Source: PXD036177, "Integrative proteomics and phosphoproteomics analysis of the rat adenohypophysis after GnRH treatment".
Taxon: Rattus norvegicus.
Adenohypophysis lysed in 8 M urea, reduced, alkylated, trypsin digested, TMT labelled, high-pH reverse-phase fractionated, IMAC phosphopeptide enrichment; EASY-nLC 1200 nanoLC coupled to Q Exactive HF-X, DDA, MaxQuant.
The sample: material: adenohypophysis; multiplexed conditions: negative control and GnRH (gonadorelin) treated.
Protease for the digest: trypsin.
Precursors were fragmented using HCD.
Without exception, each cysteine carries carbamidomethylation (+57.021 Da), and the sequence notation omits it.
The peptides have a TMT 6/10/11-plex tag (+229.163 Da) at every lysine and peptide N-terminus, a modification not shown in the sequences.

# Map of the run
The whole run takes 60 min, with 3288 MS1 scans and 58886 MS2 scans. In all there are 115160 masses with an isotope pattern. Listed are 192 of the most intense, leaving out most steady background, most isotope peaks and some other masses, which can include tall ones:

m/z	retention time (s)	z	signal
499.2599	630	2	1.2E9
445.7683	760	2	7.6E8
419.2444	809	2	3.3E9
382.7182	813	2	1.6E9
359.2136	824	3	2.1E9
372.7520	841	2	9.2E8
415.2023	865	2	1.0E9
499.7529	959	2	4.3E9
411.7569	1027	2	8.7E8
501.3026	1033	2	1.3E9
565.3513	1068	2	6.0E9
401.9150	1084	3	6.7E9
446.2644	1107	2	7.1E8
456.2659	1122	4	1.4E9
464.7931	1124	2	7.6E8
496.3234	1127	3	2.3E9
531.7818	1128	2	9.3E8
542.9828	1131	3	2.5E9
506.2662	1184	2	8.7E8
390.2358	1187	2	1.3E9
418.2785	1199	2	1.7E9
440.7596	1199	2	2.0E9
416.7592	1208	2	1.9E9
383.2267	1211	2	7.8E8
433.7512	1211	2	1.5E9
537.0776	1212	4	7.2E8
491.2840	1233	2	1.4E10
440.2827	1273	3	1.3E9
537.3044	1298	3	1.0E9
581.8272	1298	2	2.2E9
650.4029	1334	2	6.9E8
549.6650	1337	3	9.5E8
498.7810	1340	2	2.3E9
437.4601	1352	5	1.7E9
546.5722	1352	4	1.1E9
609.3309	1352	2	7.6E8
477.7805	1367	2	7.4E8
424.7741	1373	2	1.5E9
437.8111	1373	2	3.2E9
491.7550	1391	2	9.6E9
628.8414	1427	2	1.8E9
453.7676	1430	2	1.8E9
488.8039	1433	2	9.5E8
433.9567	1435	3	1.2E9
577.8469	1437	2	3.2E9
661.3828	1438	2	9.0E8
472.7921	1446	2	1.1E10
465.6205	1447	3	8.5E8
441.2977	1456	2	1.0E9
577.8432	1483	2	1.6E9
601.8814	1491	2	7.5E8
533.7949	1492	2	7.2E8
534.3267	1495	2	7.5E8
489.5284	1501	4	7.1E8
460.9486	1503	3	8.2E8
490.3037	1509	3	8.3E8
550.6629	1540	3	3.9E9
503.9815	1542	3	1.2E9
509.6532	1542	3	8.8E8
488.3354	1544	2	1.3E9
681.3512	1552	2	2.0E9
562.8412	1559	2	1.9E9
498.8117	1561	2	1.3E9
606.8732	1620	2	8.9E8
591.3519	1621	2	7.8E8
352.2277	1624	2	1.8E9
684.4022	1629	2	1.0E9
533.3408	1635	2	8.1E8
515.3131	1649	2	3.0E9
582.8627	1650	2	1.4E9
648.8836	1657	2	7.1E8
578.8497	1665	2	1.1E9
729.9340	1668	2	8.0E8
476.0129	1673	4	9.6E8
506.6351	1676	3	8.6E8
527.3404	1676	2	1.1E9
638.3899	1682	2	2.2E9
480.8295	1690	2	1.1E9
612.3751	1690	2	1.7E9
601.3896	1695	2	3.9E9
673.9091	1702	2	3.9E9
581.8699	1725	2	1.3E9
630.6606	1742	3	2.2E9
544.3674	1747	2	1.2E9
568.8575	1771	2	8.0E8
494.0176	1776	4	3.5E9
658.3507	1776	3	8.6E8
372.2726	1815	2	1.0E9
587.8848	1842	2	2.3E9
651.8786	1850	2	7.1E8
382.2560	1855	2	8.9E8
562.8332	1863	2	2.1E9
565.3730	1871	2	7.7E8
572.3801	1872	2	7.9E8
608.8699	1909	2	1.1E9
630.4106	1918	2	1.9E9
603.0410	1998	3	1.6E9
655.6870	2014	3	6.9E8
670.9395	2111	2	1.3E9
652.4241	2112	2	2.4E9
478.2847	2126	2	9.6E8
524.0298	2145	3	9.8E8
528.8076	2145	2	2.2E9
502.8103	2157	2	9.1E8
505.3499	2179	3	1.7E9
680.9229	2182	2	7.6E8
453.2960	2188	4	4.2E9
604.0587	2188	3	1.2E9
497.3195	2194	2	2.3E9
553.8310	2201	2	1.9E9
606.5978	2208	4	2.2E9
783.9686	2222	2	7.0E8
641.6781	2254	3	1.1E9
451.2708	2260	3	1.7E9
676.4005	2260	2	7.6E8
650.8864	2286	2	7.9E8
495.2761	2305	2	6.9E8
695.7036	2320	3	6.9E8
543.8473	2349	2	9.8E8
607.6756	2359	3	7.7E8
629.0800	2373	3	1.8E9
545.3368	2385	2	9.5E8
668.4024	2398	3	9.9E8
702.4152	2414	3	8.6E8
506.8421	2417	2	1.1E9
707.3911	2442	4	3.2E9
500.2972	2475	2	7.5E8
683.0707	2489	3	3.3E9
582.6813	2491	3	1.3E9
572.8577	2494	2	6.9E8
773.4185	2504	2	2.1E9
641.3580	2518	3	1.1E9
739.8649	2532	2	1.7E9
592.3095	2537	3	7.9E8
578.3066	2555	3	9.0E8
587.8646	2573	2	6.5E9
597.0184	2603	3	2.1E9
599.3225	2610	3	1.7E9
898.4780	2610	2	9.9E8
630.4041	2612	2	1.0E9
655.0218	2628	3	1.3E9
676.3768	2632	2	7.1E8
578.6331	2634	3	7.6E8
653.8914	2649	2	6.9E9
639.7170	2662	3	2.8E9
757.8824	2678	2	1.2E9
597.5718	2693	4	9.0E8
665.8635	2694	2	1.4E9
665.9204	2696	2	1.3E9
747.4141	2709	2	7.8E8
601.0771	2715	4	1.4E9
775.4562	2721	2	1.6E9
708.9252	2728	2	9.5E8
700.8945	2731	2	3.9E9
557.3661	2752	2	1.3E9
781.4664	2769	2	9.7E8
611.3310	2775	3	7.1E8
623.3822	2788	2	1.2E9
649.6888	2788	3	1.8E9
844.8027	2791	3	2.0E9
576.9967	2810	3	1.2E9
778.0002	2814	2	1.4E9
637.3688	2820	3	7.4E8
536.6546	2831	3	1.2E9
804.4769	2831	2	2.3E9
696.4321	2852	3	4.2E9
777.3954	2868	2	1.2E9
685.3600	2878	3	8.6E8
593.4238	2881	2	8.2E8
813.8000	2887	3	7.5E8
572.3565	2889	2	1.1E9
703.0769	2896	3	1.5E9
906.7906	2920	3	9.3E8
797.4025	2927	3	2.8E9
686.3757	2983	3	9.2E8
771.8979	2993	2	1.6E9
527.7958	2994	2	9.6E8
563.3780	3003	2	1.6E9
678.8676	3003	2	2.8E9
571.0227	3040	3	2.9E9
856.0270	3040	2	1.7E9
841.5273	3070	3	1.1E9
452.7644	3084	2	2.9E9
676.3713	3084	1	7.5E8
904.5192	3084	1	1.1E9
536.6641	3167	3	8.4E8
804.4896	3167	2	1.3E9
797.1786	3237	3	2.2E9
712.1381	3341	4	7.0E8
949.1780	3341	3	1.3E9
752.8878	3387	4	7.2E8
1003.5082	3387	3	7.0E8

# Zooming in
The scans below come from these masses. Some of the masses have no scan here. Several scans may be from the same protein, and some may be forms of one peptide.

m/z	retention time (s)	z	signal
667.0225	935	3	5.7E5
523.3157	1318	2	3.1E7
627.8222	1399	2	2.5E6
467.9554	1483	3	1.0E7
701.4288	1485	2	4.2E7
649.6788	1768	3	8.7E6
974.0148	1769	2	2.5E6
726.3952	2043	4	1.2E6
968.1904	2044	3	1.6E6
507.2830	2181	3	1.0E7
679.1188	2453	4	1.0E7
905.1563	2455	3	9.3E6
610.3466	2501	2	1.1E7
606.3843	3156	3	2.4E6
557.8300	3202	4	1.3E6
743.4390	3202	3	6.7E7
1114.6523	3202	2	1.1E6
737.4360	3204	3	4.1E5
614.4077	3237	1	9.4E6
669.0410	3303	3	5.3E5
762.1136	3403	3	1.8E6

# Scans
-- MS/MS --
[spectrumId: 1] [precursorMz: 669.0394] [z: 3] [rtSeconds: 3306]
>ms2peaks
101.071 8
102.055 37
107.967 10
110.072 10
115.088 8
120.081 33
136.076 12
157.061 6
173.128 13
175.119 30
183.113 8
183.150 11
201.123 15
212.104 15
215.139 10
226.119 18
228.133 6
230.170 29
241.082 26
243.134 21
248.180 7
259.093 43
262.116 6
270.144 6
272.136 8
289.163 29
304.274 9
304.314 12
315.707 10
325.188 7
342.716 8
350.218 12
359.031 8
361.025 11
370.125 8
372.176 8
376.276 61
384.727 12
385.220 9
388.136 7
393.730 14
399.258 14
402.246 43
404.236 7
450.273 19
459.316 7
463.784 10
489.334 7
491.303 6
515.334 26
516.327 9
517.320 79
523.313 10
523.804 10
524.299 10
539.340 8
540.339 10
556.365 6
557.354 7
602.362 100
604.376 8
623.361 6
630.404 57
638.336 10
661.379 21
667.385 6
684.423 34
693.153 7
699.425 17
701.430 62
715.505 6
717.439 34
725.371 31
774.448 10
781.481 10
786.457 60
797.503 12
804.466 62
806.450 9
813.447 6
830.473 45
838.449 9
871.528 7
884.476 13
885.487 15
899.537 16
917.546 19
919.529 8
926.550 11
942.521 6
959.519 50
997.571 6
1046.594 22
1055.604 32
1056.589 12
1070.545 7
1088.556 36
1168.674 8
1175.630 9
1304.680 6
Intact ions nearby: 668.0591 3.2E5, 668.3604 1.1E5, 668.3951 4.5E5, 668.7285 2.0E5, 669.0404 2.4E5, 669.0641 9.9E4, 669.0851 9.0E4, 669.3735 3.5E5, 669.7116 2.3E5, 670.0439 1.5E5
Assignment: SSLISSLEEEVSILNR, probability 0.99
From: Nuclear mitotic apparatus protein 1 (Numa1, F1LW91)
Explained peaks: 102.055 = E immonium; 173.128 = internal-SL-CO; 175.119 = y1; 183.113 = internal-SL-H2O; 201.123 = internal-SL; 215.139 = internal-LE-CO; 228.133 = internal-LN; 230.170 = cleaved tag; 241.082 = internal-EE-H2O; 243.134 = internal-LE; 259.093 = internal-EE; 272.136 = y2-NH3; 289.163 = y2; 370.125 = internal-EEE-H2O; 372.176 = internal-LEE; 385.220 = y3-NH3; 388.136 = internal-EEE; 402.246 = y3; 404.236 = b2; 515.334 = y4; 517.320 = b3; 602.362 = y5; 630.404 = b4; 699.425 = b5-H2O; 701.430 = y6; 717.439 = b5; 786.457 = b6-H2O; 804.466 = b6; 813.447 = y7-NH3; 830.473 = y7; 899.537 = b7-H2O; 917.546 = b7; 959.519 = y8; 1046.594 = b8; 1070.545 = y9-H2O; 1088.556 = y9; 1175.630 = b9; 1304.680 = b10

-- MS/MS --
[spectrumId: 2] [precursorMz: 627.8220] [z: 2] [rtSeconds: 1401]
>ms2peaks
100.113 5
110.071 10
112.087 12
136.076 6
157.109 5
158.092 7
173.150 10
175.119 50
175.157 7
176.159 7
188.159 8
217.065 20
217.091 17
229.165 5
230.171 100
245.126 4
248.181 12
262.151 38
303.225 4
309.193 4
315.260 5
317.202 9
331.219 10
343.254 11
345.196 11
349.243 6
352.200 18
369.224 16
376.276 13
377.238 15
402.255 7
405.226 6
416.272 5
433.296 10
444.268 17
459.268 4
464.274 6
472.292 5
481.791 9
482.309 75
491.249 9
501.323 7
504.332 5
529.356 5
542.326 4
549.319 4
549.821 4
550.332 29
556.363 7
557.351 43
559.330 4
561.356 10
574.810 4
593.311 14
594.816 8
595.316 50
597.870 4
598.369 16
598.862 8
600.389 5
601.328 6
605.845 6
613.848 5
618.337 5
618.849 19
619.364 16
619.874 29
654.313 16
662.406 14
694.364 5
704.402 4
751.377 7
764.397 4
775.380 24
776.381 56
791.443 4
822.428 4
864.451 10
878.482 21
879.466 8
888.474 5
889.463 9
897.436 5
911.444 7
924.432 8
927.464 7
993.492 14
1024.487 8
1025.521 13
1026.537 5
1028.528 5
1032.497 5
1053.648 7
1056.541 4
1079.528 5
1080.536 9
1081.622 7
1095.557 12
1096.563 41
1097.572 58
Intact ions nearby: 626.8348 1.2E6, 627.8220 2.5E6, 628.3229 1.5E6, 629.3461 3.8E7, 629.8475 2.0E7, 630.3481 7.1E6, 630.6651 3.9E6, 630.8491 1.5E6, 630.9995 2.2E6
Assignment: TCYPLESR, probability 0.99
From: Nuclear mitotic apparatus protein 1 (Numa1, F1LW91)
Explained peaks: 112.087 = R-NH3 immonium; 136.076 = Y immonium; 157.109 = y1-H2O; 158.092 = y1-NH3; 175.119 = y1; 230.171 = cleaved tag; 245.126 = y2-NH3; 262.151 = y2; 303.225 = a1; 331.219 = b1; 491.249 = b2; 601.328 = y5; 654.313 = b3; 764.397 = y6; 864.451 = b5; 924.432 = y7; 993.492 = b6; 1080.536 = b7

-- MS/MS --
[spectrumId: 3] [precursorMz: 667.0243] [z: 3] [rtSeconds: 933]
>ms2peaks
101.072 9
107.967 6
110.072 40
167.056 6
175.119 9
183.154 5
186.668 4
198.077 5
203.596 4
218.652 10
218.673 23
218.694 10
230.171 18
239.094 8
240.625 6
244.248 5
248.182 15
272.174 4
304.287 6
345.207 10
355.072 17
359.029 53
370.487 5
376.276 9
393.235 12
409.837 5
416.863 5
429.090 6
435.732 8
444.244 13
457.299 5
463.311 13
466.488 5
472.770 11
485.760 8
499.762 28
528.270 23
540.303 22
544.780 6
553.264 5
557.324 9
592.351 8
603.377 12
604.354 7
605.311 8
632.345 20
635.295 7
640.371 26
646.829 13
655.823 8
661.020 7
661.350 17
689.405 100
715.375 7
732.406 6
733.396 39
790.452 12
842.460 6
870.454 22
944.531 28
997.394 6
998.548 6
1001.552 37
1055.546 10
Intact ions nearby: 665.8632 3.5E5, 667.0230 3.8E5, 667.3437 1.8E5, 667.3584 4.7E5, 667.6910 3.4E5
Assignment: VSSETHQGPGTPESK, probability 0.99
From: Nuclear mitotic apparatus protein 1 (Numa1, F1LW91)
Explained peaks: 101.072 = Q immonium; 110.072 = H immonium; 230.171 = cleaved tag; 345.207 = y4++; 376.276 = y1; 435.732 = b6++; 463.311 = y2; 472.770 = y7++; 499.762 = b7++; 528.270 = b8++; 592.351 = y3; 604.354 = a4; 605.311 = b10++; 632.345 = b4; 646.829 = b11-H2O++; 655.823 = b11++; 661.020 = precursor-H2O+++; 661.350 = precursor-NH3+++; 689.405 = y4; 715.375 = b5-H2O; 733.396 = b5; 790.452 = y5; 842.460 = a6; 870.454 = b6; 944.531 = y7; 1001.552 = y8; 1055.546 = b8

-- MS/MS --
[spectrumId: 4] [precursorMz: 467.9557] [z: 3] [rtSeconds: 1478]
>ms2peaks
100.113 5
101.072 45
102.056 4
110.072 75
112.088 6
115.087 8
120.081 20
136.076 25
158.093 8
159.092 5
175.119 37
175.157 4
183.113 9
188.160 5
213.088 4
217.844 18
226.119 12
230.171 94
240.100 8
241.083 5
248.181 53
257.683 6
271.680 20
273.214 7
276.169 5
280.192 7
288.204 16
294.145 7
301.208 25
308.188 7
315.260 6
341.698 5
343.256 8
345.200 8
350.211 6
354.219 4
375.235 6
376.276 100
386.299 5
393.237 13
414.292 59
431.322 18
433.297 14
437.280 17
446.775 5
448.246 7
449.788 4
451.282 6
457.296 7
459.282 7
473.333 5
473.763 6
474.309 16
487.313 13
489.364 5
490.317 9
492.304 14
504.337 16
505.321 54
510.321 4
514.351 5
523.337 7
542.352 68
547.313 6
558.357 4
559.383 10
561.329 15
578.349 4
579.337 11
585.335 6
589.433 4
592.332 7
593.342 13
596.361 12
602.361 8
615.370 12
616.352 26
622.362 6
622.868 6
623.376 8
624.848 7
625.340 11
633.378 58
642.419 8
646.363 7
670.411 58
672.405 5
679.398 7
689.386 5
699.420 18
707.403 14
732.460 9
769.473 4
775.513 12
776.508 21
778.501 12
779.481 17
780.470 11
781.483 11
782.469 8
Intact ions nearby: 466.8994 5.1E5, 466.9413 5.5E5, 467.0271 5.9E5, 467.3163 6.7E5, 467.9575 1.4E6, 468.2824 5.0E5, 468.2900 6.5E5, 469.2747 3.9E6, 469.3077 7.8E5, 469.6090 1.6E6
Assignment: ALQQVQEK, probability 0.99
From: Nuclear mitotic apparatus protein 1 (Numa1, F1LW91)
Explained peaks: 101.072 = Q immonium; 102.056 = E immonium; 230.171 = cleaved tag; 273.214 = a1; 301.208 = b1; 308.188 = y3-H2O++; 376.276 = y1; 386.299 = a2; 414.292 = b2; 487.313 = y2-H2O; 505.321 = y2; 514.351 = a3; 542.352 = b3; 615.370 = y3-H2O; 616.352 = y3-NH3; 633.378 = y3; 642.419 = a4; 670.411 = b4; 769.473 = b5

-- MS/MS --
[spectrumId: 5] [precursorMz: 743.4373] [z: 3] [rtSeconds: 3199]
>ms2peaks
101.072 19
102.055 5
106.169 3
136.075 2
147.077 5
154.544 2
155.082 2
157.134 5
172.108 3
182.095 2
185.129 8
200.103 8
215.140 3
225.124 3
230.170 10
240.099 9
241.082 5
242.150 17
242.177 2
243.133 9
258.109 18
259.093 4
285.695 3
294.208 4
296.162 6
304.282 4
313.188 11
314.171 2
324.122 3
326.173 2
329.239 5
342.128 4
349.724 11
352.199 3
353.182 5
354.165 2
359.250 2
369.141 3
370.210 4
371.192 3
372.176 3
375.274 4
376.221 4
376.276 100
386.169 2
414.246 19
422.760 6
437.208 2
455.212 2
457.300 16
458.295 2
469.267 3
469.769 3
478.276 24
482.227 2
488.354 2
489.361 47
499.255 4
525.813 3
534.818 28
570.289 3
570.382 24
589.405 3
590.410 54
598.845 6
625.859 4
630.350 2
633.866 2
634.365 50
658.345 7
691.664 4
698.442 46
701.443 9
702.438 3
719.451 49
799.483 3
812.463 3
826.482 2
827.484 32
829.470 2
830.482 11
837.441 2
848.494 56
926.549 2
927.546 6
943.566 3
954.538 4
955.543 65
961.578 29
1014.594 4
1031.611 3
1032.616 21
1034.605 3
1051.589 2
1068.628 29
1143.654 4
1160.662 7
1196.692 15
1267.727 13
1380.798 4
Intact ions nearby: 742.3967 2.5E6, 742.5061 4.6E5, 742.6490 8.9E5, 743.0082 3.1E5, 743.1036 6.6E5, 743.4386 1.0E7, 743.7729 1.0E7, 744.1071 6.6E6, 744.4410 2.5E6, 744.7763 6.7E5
Assignment: VQLQEQLQALEETLK, probability 0.99
From: Nuclear mitotic apparatus protein 1 (Numa1, F1LW91)
Explained peaks: 101.072 = Q immonium; 102.055 = E immonium; 157.134 = internal-AL-CO; 172.108 = internal-QA-CO; 185.129 = internal-AL; 200.103 = internal-QA; 215.140 = internal-TL; 225.124 = internal-LE-H2O; 230.170 = cleaved tag; 240.099 = internal-QE-H2O; 241.082 = internal-EE-H2O; 242.150 = internal-QL; 243.133 = internal-LE; 258.109 = internal-QE; 259.093 = internal-EE; 296.162 = internal-ALE-H2O; 313.188 = internal-LQA; 314.171 = internal-ALE; 329.239 = b1; 353.182 = internal-LQE-H2O; 354.165 = internal-LEE-H2O; 359.250 = y1-NH3; 370.210 = internal-QLQ; 371.192 = internal-LQE; 372.176 = internal-LEE; 376.276 = y1; 386.169 = internal-QEQ; 457.300 = b2; 489.361 = y2; 499.255 = internal-QLQE; 570.382 = b3; 590.410 = y3; 698.442 = b4; 701.443 = y4-H2O; 719.451 = y4; 827.484 = b5; 830.482 = y5-H2O; 848.494 = y5; 927.546 = a6; 943.566 = y6-H2O; 955.543 = b6; 961.578 = y6; 1032.616 = y7; 1068.628 = b7; 1143.654 = y8-NH3; 1196.692 = b8; 1267.727 = b9; 1380.798 = b10

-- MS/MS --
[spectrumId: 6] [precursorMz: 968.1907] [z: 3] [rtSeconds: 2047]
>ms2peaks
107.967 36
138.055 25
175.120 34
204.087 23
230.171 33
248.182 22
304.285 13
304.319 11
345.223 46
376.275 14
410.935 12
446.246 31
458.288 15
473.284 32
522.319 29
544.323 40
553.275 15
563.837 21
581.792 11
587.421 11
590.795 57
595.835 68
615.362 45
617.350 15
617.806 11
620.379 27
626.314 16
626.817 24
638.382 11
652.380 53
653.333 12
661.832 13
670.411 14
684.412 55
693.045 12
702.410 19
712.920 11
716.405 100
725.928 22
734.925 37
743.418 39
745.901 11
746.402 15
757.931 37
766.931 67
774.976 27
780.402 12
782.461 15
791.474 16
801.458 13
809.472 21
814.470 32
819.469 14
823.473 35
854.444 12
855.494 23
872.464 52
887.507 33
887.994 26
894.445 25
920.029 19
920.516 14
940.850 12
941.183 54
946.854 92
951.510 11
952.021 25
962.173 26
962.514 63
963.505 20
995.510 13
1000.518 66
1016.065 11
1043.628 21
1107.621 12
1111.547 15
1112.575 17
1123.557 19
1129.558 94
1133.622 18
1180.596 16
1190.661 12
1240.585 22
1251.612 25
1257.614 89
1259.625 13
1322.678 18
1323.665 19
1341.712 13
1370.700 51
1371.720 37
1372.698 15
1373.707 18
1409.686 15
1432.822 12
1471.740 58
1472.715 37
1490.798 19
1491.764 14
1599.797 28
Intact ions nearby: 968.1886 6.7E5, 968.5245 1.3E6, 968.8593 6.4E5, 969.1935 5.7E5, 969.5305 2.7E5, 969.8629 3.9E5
Assignment: KEQAQM[Oxidation]LQTLQEQEQAAQGLR, probability 0.99
From: Nuclear mitotic apparatus protein 1 (Numa1, F1LW91)
Explained peaks: 175.120 = y1; 230.171 = cleaved tag; 345.223 = y3; 458.288 = b4++; 473.284 = y4; 522.319 = b5++; 544.323 = y5; 587.421 = b1; 595.835 = b6++; 615.362 = y6; 652.380 = b7++; 716.405 = b8++; 743.418 = y7; 757.931 = b9-H2O++; 766.931 = b9++; 814.470 = b10-H2O++; 823.473 = b10++; 854.444 = y8-H2O; 872.464 = y8; 887.507 = b11++; 946.854 = precursor-CH4SO+++; 952.021 = b12++; 962.173 = precursor-H2O+++; 962.514 = precursor-NH3+++; 1000.518 = y9; 1016.065 = b13++; 1043.628 = b5; 1111.547 = y10-H2O; 1129.558 = y10; 1190.661 = b6; 1240.585 = y11-NH3; 1257.614 = y11; 1370.700 = y12; 1471.740 = y13; 1599.797 = y14

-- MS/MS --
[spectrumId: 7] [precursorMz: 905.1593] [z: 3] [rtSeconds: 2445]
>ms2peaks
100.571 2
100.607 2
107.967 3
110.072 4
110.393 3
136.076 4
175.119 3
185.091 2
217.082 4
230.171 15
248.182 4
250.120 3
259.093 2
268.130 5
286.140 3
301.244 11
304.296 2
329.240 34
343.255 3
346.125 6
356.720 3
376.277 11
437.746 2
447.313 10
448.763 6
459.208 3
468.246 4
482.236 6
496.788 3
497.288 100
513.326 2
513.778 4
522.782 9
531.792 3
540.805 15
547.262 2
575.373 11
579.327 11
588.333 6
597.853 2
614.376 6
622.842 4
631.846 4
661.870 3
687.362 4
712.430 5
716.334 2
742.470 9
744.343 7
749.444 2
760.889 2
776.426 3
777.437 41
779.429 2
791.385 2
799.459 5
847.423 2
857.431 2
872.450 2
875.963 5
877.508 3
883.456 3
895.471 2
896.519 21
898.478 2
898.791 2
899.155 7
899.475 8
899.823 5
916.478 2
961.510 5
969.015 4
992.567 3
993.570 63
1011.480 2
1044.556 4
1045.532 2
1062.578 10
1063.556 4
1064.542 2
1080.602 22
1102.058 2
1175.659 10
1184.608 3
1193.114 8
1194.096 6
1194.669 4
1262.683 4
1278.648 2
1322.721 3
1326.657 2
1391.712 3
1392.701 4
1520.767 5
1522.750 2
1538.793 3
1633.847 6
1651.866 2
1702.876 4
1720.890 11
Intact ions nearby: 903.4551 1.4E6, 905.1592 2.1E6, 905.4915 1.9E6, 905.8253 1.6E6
Assignment: VPSTYPSTLSEELSPPSHQAK, probability 0.99
From: Nuclear mitotic apparatus protein 1 (Numa1, F1LW91)
Explained peaks: 110.072 = H immonium; 136.076 = Y immonium; 185.091 = internal-PS; 217.082 = internal-SE; 230.171 = cleaved tag; 259.093 = internal-EE; 268.130 = internal-PST-H2O; 286.140 = internal-PST; 301.244 = a1; 329.240 = b1; 346.125 = internal-SEE; 356.720 = y4++; 376.277 = y1; 447.313 = y2; 448.763 = y6++; 459.208 = internal-LSEE; 497.288 = y7++; 513.326 = b3; 540.805 = y8++; 547.262 = internal-PPSHQ; 575.373 = y3; 614.376 = b4; 661.870 = y10++; 712.430 = y4; 749.444 = a5; 777.437 = b5; 799.459 = y5; 896.519 = y6; 899.155 = precursor-H2O+++; 899.475 = precursor-NH3+++; 961.510 = b7; 969.015 = y16++; 993.570 = y7; 1044.556 = b8-H2O; 1062.578 = b8; 1080.602 = y8; 1175.659 = b9; 1184.608 = y20-NH3++; 1193.114 = y20++; 1262.683 = b10; 1322.721 = y10; 1520.767 = b12; 1538.793 = y12; 1633.847 = b13; 1702.876 = b14-H2O; 1720.890 = b14

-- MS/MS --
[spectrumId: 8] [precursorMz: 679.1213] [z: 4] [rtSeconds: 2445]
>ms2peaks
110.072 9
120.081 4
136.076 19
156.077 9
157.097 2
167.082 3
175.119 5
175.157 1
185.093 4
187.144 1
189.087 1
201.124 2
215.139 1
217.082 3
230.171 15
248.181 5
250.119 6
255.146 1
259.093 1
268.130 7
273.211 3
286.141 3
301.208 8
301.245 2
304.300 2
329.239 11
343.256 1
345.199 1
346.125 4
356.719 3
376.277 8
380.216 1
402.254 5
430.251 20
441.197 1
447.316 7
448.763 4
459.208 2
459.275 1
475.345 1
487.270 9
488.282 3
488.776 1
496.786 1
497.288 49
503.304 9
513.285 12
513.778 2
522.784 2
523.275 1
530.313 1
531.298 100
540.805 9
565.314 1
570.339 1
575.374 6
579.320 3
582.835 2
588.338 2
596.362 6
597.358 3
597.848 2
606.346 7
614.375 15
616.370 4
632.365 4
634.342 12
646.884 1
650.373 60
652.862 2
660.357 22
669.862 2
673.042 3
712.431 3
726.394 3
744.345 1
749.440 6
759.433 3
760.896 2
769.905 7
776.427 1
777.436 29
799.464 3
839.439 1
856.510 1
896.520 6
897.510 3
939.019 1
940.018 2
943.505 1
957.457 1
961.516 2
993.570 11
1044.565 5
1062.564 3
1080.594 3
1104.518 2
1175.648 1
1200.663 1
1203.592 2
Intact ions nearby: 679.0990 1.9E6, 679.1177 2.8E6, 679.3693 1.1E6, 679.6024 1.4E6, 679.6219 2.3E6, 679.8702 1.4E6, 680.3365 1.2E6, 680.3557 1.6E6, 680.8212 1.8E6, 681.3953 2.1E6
Same neutral mass as scan 7, at another charge and at about the same time. Recurring here: that scan's y4++, y5, y6, y6++, y7, y7++, y8 and y8++.
Assignment: VPSTYPSTLSEELSPPSHQAK, probability 0.99
From: Nuclear mitotic apparatus protein 1 (Numa1, F1LW91)
Explained peaks: 110.072 = H immonium; 136.076 = Y immonium; 230.171 = cleaved tag; 268.130 = internal-PST-H2O; 286.141 = internal-PST; 301.245 = a1; 329.239 = b1; 346.125 = internal-SEE; 356.719 = y4++; 376.277 = y1; 447.316 = y2; 448.763 = y6++; 459.208 = internal-LSEE; 488.282 = y7-H2O++; 488.776 = y7-NH3++; 497.288 = y7++; 540.805 = y8++; 575.374 = y3; 588.338 = y9-H2O++; 596.362 = b4-H2O; 614.375 = b4; 652.862 = y10-H2O++; 712.431 = y4; 726.394 = y11++; 749.440 = a5; 759.433 = b5-H2O; 760.896 = y12-H2O++; 769.905 = y12++; 777.436 = b5; 799.464 = y5; 896.520 = y6; 943.505 = b7-H2O; 961.516 = b7; 993.570 = y7; 1044.565 = b8-H2O; 1062.564 = b8; 1080.594 = y8; 1175.648 = b9

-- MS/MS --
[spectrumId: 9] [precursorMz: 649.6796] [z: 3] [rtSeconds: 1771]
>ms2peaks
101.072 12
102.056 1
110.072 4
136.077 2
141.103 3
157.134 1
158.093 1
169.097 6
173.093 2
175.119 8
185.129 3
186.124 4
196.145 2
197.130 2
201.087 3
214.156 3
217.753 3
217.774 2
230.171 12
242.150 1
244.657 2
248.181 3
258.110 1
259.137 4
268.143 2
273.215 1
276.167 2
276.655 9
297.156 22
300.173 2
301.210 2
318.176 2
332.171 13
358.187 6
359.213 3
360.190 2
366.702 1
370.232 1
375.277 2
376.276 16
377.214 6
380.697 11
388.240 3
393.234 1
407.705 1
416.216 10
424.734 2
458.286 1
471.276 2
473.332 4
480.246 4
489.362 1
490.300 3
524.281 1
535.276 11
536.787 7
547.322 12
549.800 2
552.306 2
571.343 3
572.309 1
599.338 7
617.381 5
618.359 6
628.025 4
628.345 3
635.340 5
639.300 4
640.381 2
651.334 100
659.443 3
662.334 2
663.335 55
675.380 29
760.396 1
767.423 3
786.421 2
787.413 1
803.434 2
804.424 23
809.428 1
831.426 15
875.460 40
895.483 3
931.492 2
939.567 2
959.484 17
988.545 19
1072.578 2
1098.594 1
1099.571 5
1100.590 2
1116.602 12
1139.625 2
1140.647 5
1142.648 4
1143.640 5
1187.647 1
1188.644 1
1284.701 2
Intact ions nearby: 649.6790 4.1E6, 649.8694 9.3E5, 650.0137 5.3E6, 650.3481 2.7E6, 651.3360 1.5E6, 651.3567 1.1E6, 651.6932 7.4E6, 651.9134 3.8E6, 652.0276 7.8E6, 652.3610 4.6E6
Assignment: ASM[Oxidation]QPAQIAEGAGITTR, probability 0.99
From: Nuclear mitotic apparatus protein 1 (Numa1, F1LW91)
Explained peaks: 101.072 = Q immonium; 102.056 = E immonium; 141.103 = internal-PA-CO; 157.134 = internal-IA-CO; 158.093 = y1-NH3; 169.097 = internal-PA; 173.093 = internal-AE-CO; 175.119 = y1; 185.129 = internal-IA; 201.087 = internal-AE; 214.156 = internal-QI-CO; 230.171 = cleaved tag; 242.150 = internal-QI; 258.110 = internal-AEG; 273.215 = a1; 276.167 = y2; 297.156 = internal-QPA; 301.210 = b1; 360.190 = y3-NH3; 370.232 = b2-H2O; 377.214 = y3; 388.240 = b2; 471.276 = b3-CH4SO; 490.300 = y4; 535.276 = b3; 547.322 = y5; 549.800 = y11-H2O++; 599.338 = b4-CH4SO; 618.359 = y6; 628.345 = precursor-CH4SO+++; 635.340 = a4; 663.335 = b4; 675.380 = y7; 767.423 = b6-CH4SO; 803.434 = a6; 804.424 = y8; 831.426 = b6; 875.460 = y9; 895.483 = b7-CH4SO; 931.492 = a7; 959.484 = b7; 988.545 = y10; 1072.578 = b8; 1098.594 = y11-H2O; 1099.571 = y11-NH3; 1116.602 = y11; 1187.647 = y12; 1188.644 = y12 isotope; 1284.701 = y13

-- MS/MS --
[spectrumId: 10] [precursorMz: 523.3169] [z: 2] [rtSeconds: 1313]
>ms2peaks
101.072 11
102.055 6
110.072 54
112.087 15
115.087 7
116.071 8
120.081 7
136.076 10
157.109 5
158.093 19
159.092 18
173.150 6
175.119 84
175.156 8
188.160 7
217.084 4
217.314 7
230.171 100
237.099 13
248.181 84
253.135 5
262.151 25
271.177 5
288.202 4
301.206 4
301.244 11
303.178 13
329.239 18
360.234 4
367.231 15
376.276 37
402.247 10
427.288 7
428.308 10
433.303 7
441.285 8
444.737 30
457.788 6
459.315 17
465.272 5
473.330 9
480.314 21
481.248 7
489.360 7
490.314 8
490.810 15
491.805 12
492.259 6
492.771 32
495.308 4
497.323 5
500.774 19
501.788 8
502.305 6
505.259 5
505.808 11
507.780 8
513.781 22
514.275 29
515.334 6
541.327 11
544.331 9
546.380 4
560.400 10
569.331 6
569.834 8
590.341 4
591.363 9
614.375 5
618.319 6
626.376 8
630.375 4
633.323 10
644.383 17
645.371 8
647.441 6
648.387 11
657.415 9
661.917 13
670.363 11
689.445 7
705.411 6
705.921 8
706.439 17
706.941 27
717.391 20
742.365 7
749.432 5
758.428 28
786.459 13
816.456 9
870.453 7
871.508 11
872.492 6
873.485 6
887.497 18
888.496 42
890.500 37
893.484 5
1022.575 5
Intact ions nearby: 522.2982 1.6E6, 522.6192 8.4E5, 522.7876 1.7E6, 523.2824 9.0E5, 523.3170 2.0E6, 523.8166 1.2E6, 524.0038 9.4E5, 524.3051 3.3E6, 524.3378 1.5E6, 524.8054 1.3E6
Assignment: VVSENLR, probability 0.99
From: Nuclear mitotic apparatus protein 1 (Numa1, F1LW91)
Explained peaks: 102.055 = E immonium; 112.087 = R-NH3 immonium; 157.109 = y1-H2O; 158.093 = y1-NH3; 175.119 = y1; 230.171 = cleaved tag; 271.177 = y2-NH3; 288.202 = y2; 301.244 = a1; 329.239 = b1; 402.247 = y3; 428.308 = b2; 497.323 = b3-H2O; 515.334 = b3; 618.319 = y5; 626.376 = b4-H2O; 644.383 = b4; 717.391 = y6; 758.428 = b5; 871.508 = b6

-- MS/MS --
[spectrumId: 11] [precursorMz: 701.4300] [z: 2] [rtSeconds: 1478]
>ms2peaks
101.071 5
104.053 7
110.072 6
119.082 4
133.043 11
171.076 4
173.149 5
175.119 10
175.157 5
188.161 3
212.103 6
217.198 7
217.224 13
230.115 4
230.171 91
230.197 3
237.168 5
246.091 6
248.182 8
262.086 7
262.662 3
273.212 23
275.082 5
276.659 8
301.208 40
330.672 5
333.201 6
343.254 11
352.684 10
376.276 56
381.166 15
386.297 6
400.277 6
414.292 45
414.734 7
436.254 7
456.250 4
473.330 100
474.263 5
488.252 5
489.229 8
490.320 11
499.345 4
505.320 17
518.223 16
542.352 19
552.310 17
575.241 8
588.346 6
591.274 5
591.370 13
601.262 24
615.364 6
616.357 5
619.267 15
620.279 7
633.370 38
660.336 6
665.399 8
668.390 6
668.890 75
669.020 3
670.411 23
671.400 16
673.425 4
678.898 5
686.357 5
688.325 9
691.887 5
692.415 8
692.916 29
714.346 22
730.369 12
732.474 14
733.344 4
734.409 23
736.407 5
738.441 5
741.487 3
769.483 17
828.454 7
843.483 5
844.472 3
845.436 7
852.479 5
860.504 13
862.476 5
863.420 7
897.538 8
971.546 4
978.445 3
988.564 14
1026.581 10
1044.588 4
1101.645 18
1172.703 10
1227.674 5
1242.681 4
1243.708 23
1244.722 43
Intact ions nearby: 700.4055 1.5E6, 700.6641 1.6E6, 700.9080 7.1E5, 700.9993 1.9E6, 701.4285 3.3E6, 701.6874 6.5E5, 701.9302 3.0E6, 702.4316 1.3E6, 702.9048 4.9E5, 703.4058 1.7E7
The same neutral mass as scan 4, in a different charge state and at about the same time. Shared peaks include scan 4's b1, b2, b3, b4, b5, y1 and y2.
Assignment: ALQQVQEK, probability 0.99
From: Nuclear mitotic apparatus protein 1 (Numa1, F1LW91)
Explained peaks: 101.071 = Q immonium; 230.171 = cleaved tag; 273.212 = a1; 301.208 = b1; 376.276 = y1; 386.297 = a2; 414.292 = b2; 505.320 = y2; 542.352 = b3; 615.364 = y3-H2O; 616.357 = y3-NH3; 670.411 = b4; 692.916 = precursor-NH3++; 741.487 = a5; 769.483 = b5; 843.483 = y5-NH3; 860.504 = y5; 897.538 = b6; 971.546 = y6-NH3; 988.564 = y6; 1026.581 = b7; 1101.645 = y7

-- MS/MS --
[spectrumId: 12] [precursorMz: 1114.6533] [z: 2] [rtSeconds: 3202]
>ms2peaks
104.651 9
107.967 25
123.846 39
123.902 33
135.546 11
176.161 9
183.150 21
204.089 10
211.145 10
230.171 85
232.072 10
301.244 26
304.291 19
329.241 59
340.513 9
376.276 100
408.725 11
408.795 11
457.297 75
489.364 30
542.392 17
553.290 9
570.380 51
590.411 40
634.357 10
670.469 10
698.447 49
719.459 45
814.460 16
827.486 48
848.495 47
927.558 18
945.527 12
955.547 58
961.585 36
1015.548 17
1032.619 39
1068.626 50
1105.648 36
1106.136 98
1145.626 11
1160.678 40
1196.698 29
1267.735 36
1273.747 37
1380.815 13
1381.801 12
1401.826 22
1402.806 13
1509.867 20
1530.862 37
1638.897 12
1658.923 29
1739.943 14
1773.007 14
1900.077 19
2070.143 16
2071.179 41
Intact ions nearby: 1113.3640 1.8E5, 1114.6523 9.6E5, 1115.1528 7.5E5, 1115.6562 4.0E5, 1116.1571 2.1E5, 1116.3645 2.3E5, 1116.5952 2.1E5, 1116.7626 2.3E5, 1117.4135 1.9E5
The same neutral mass as scan 5, at another charge and at about the same time. Shared peaks include that scan's b10, y1, y2, y3, y4, y5, y6 and y7.
Assignment: VQLQEQLQALEETLK, probability 0.99
From: Nuclear mitotic apparatus protein 1 (Numa1, F1LW91)
Explained peaks: 230.171 = cleaved tag; 301.244 = a1; 329.241 = b1; 376.276 = y1; 457.297 = b2; 489.364 = y2; 542.392 = a3; 570.380 = b3; 590.411 = y3; 698.447 = b4; 719.459 = y4; 827.486 = b5; 848.495 = y5; 955.547 = b6; 961.585 = y6; 1032.619 = y7; 1068.626 = b7; 1105.648 = precursor-H2O++; 1106.136 = precursor-NH3++; 1160.678 = y8; 1196.698 = b8; 1267.735 = b9; 1273.747 = y9; 1380.815 = b10; 1401.826 = y10; 1509.867 = b11; 1530.862 = y11; 1638.897 = b12; 1658.923 = y12; 1739.943 = b13; 1900.077 = y14

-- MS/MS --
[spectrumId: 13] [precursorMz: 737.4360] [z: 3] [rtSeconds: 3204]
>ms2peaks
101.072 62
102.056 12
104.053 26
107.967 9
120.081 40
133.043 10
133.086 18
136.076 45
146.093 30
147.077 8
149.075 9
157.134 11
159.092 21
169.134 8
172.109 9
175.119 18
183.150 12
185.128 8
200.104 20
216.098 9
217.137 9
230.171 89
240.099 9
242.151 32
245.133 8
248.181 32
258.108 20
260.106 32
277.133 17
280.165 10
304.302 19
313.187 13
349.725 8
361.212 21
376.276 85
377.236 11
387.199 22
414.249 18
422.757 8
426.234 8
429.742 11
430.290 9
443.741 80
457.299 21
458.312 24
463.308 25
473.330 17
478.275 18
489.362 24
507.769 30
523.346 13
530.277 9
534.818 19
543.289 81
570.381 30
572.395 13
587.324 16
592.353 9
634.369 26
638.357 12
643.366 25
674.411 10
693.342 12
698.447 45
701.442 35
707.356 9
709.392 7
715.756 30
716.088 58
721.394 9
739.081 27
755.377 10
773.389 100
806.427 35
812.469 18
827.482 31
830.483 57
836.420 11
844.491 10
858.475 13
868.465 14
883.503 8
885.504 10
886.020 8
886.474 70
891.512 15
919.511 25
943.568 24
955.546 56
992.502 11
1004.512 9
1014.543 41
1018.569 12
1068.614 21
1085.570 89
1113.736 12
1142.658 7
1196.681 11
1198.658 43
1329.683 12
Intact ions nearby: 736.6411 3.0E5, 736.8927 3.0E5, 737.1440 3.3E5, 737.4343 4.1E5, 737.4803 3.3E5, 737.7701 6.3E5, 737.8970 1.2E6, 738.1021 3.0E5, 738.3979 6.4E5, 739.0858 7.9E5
Compared with scan 5, the neutral mass is about 18.00 Da lighter. The peaks in common include scan 5's b3, b4, b5, b6, b7, b8, y1 and y2. Moved by the same mass: that scan's y3 to 572.395, y4 to 701.442, y5 to 830.483, y6 to 943.568.
Assignment: VQLQEQLQALEET[Dehydrated]LK, probability 0.90
From: Nuclear mitotic apparatus protein 1 (Numa1, F1LW91)
Explained peaks: 101.072 = Q immonium; 102.056 = E immonium; 230.171 = cleaved tag; 313.187 = internal-LQA; 376.276 = y1; 457.299 = b2; 489.362 = y2; 570.381 = b3; 572.395 = y3; 698.447 = b4; 701.442 = y4; 812.469 = y5-H2O; 827.482 = b5; 830.483 = y5; 943.568 = y6; 955.546 = b6; 1068.614 = b7; 1142.658 = y8; 1196.681 = b8

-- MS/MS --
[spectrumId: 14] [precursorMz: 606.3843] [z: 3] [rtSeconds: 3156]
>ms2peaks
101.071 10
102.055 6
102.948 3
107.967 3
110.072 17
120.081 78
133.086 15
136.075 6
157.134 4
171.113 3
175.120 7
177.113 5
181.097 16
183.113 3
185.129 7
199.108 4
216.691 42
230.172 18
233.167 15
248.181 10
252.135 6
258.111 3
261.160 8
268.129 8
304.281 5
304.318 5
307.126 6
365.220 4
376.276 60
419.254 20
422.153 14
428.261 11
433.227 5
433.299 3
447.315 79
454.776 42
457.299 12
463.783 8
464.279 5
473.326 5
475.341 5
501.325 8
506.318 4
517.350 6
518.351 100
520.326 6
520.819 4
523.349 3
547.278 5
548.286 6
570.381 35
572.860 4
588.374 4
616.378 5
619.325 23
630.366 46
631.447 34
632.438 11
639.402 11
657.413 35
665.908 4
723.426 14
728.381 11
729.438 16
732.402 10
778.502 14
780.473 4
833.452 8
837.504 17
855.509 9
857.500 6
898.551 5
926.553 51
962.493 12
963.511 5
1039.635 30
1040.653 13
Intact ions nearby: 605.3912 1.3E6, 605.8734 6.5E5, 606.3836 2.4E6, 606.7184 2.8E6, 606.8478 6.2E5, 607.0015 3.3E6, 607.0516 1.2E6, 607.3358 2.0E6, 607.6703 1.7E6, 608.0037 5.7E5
Assignment: NIISPTALFLAAK, probability 0.99
From: Cyclin T2 (Ccnt2, D3ZGL6)
Explained peaks: 120.081 = F immonium; 157.134 = internal-AL-CO; 171.113 = internal-PT-CO; 181.097 = internal-PT-H2O; 185.129 = internal-AL; 199.108 = internal-PT; 230.172 = cleaved tag; 233.167 = internal-LF-CO; 261.160 = internal-LF; 376.276 = y1; 447.315 = y2; 457.299 = b2; 501.325 = y3-NH3; 518.351 = y3; 570.381 = b3; 639.402 = b4-H2O; 657.413 = b4; 778.502 = y5; 837.504 = b6-H2O; 855.509 = b6; 898.551 = a7; 926.553 = b7; 1039.635 = b8
Likely also present: TVAEVQETLAEMIR, charge 3, m/z 607.00; its peaks: 175.120 = y1; 548.286 = y4; 619.325 = y5; 630.366 = b4; 729.438 = b5; 732.402 = y6; 833.452 = y7; 962.493 = y8

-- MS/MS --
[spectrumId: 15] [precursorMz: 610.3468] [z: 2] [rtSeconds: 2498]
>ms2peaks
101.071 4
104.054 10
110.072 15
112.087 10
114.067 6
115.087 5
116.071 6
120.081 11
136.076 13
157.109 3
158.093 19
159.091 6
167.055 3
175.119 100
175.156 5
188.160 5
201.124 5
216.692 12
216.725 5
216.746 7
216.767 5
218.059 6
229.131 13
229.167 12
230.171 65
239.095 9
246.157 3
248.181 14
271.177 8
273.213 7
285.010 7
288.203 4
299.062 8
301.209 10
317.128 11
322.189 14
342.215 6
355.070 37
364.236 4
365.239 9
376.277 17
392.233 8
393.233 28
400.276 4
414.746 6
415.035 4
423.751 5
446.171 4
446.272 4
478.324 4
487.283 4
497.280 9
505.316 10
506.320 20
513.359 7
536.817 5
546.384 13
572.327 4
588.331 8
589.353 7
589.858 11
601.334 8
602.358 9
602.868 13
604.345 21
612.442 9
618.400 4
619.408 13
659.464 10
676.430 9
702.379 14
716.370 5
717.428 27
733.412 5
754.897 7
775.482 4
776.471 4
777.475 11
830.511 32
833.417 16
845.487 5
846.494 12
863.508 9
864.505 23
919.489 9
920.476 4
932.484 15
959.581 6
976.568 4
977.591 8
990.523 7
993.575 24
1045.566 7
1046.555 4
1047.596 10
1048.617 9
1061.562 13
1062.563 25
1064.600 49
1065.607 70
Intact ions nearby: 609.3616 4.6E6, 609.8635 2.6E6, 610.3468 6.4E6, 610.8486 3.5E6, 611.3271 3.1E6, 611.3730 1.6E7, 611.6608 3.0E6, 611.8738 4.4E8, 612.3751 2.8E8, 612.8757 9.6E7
Assignment: AWNTMVLR, probability 0.99
From: Glycogen phosphorylase, liver form (Pygl, P09811)
Explained peaks: 104.054 = M immonium; 112.087 = R-NH3 immonium; 157.109 = y1-H2O; 158.093 = y1-NH3; 159.091 = W immonium; 175.119 = y1; 230.171 = cleaved tag; 271.177 = y2-NH3; 273.213 = a1; 288.203 = y2; 301.209 = b1; 487.283 = b2; 601.334 = b3; 702.379 = b4; 716.370 = y6-NH3; 733.412 = y6; 833.417 = b5; 919.489 = y7; 932.484 = b6; 1045.566 = b7

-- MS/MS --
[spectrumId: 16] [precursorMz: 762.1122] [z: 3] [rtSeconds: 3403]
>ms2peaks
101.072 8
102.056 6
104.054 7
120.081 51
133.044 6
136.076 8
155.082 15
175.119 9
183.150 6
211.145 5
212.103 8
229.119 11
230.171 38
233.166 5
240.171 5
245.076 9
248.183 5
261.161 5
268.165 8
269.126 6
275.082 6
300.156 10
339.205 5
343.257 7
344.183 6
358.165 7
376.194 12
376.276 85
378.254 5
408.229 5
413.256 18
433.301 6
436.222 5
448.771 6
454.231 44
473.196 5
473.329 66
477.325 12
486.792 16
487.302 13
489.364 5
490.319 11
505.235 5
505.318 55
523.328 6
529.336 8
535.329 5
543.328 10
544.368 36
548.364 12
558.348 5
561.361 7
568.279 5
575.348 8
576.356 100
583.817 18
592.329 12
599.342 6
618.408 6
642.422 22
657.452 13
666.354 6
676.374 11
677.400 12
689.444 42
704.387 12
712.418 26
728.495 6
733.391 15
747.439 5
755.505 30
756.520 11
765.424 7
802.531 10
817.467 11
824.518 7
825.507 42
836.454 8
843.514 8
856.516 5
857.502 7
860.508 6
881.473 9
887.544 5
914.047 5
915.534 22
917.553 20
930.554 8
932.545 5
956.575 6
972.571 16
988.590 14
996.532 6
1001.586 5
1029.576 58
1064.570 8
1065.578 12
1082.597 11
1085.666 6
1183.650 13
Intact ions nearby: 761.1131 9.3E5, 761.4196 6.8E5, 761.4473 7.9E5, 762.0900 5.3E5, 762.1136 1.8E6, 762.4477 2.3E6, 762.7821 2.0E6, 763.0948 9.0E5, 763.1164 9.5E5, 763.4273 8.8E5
Assignment: WLLLCNPGLADLIAEK, probability 0.99
From: Glycogen phosphorylase, liver form (Pygl, P09811)
Explained peaks: 102.056 = E immonium; 133.044 = C(cam) immonium; 230.171 = cleaved tag; 268.165 = internal-PGL; 269.126 = internal-NPG; 300.156 = internal-LAD; 339.205 = internal-PGLA; 376.276 = y1; 454.231 = internal-PGLAD; 487.302 = y2-H2O; 505.318 = y2; 529.336 = b2; 558.348 = y3-H2O; 576.356 = y3; 642.422 = b3; 689.444 = y4; 755.505 = b4; 765.424 = y12++; 802.531 = y5; 887.544 = a5; 915.534 = b5; 917.553 = y6; 988.590 = y7; 1001.586 = a6; 1029.576 = b6; 1183.650 = b8

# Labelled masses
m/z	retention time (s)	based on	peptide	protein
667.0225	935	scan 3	VSSETHQGPGTPESK	Numa1
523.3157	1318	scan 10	VVSENLR	Numa1
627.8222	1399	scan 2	TCYPLESR	Numa1
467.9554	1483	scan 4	ALQQVQEK	Numa1
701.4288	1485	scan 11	ALQQVQEK	Numa1
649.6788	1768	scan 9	ASM[Oxidation]QPAQIAEGAGITTR	Numa1
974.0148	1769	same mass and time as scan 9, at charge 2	ASM[Oxidation]QPAQIAEGAGITTR	Numa1
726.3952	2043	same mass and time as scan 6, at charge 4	KEQAQM[Oxidation]LQTLQEQEQAAQGLR	Numa1
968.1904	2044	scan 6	KEQAQM[Oxidation]LQTLQEQEQAAQGLR	Numa1
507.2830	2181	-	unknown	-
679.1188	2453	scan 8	VPSTYPSTLSEELSPPSHQAK	Numa1
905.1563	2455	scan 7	VPSTYPSTLSEELSPPSHQAK	Numa1
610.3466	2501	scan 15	AWNTMVLR	Pygl
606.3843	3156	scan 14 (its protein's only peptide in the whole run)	NIISPTALFLAAK	Ccnt2 (rests on one peptide)
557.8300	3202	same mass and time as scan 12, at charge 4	VQLQEQLQALEETLK	Numa1
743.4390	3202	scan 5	VQLQEQLQALEETLK	Numa1
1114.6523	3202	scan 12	VQLQEQLQALEETLK	Numa1
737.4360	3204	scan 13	VQLQEQLQALEET[Dehydrated]LK	Numa1
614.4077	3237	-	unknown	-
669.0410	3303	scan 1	SSLISSLEEEVSILNR	Numa1
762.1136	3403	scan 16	WLLLCNPGLADLIAEK	Pygl

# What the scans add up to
- Scans 1, 2, 3, 4, 5, 6, 7, 8, 9, 10, 11, 12 and 13: 9 peptides of Nuclear mitotic apparatus protein 1 (Numa1, F1LW91). These scans cover residues 154-174, 524-544, 692-706, 873-880, 1218-1233, 1300-1306, 1930-1937, 1962-1978 and 1984-1998 of its 2106 residues.
- Scans 15 and 16: 2 peptides of Glycogen phosphorylase, liver form (Pygl, P09811). These scans cover residues 492-507 and 797-804 of its 850 residues.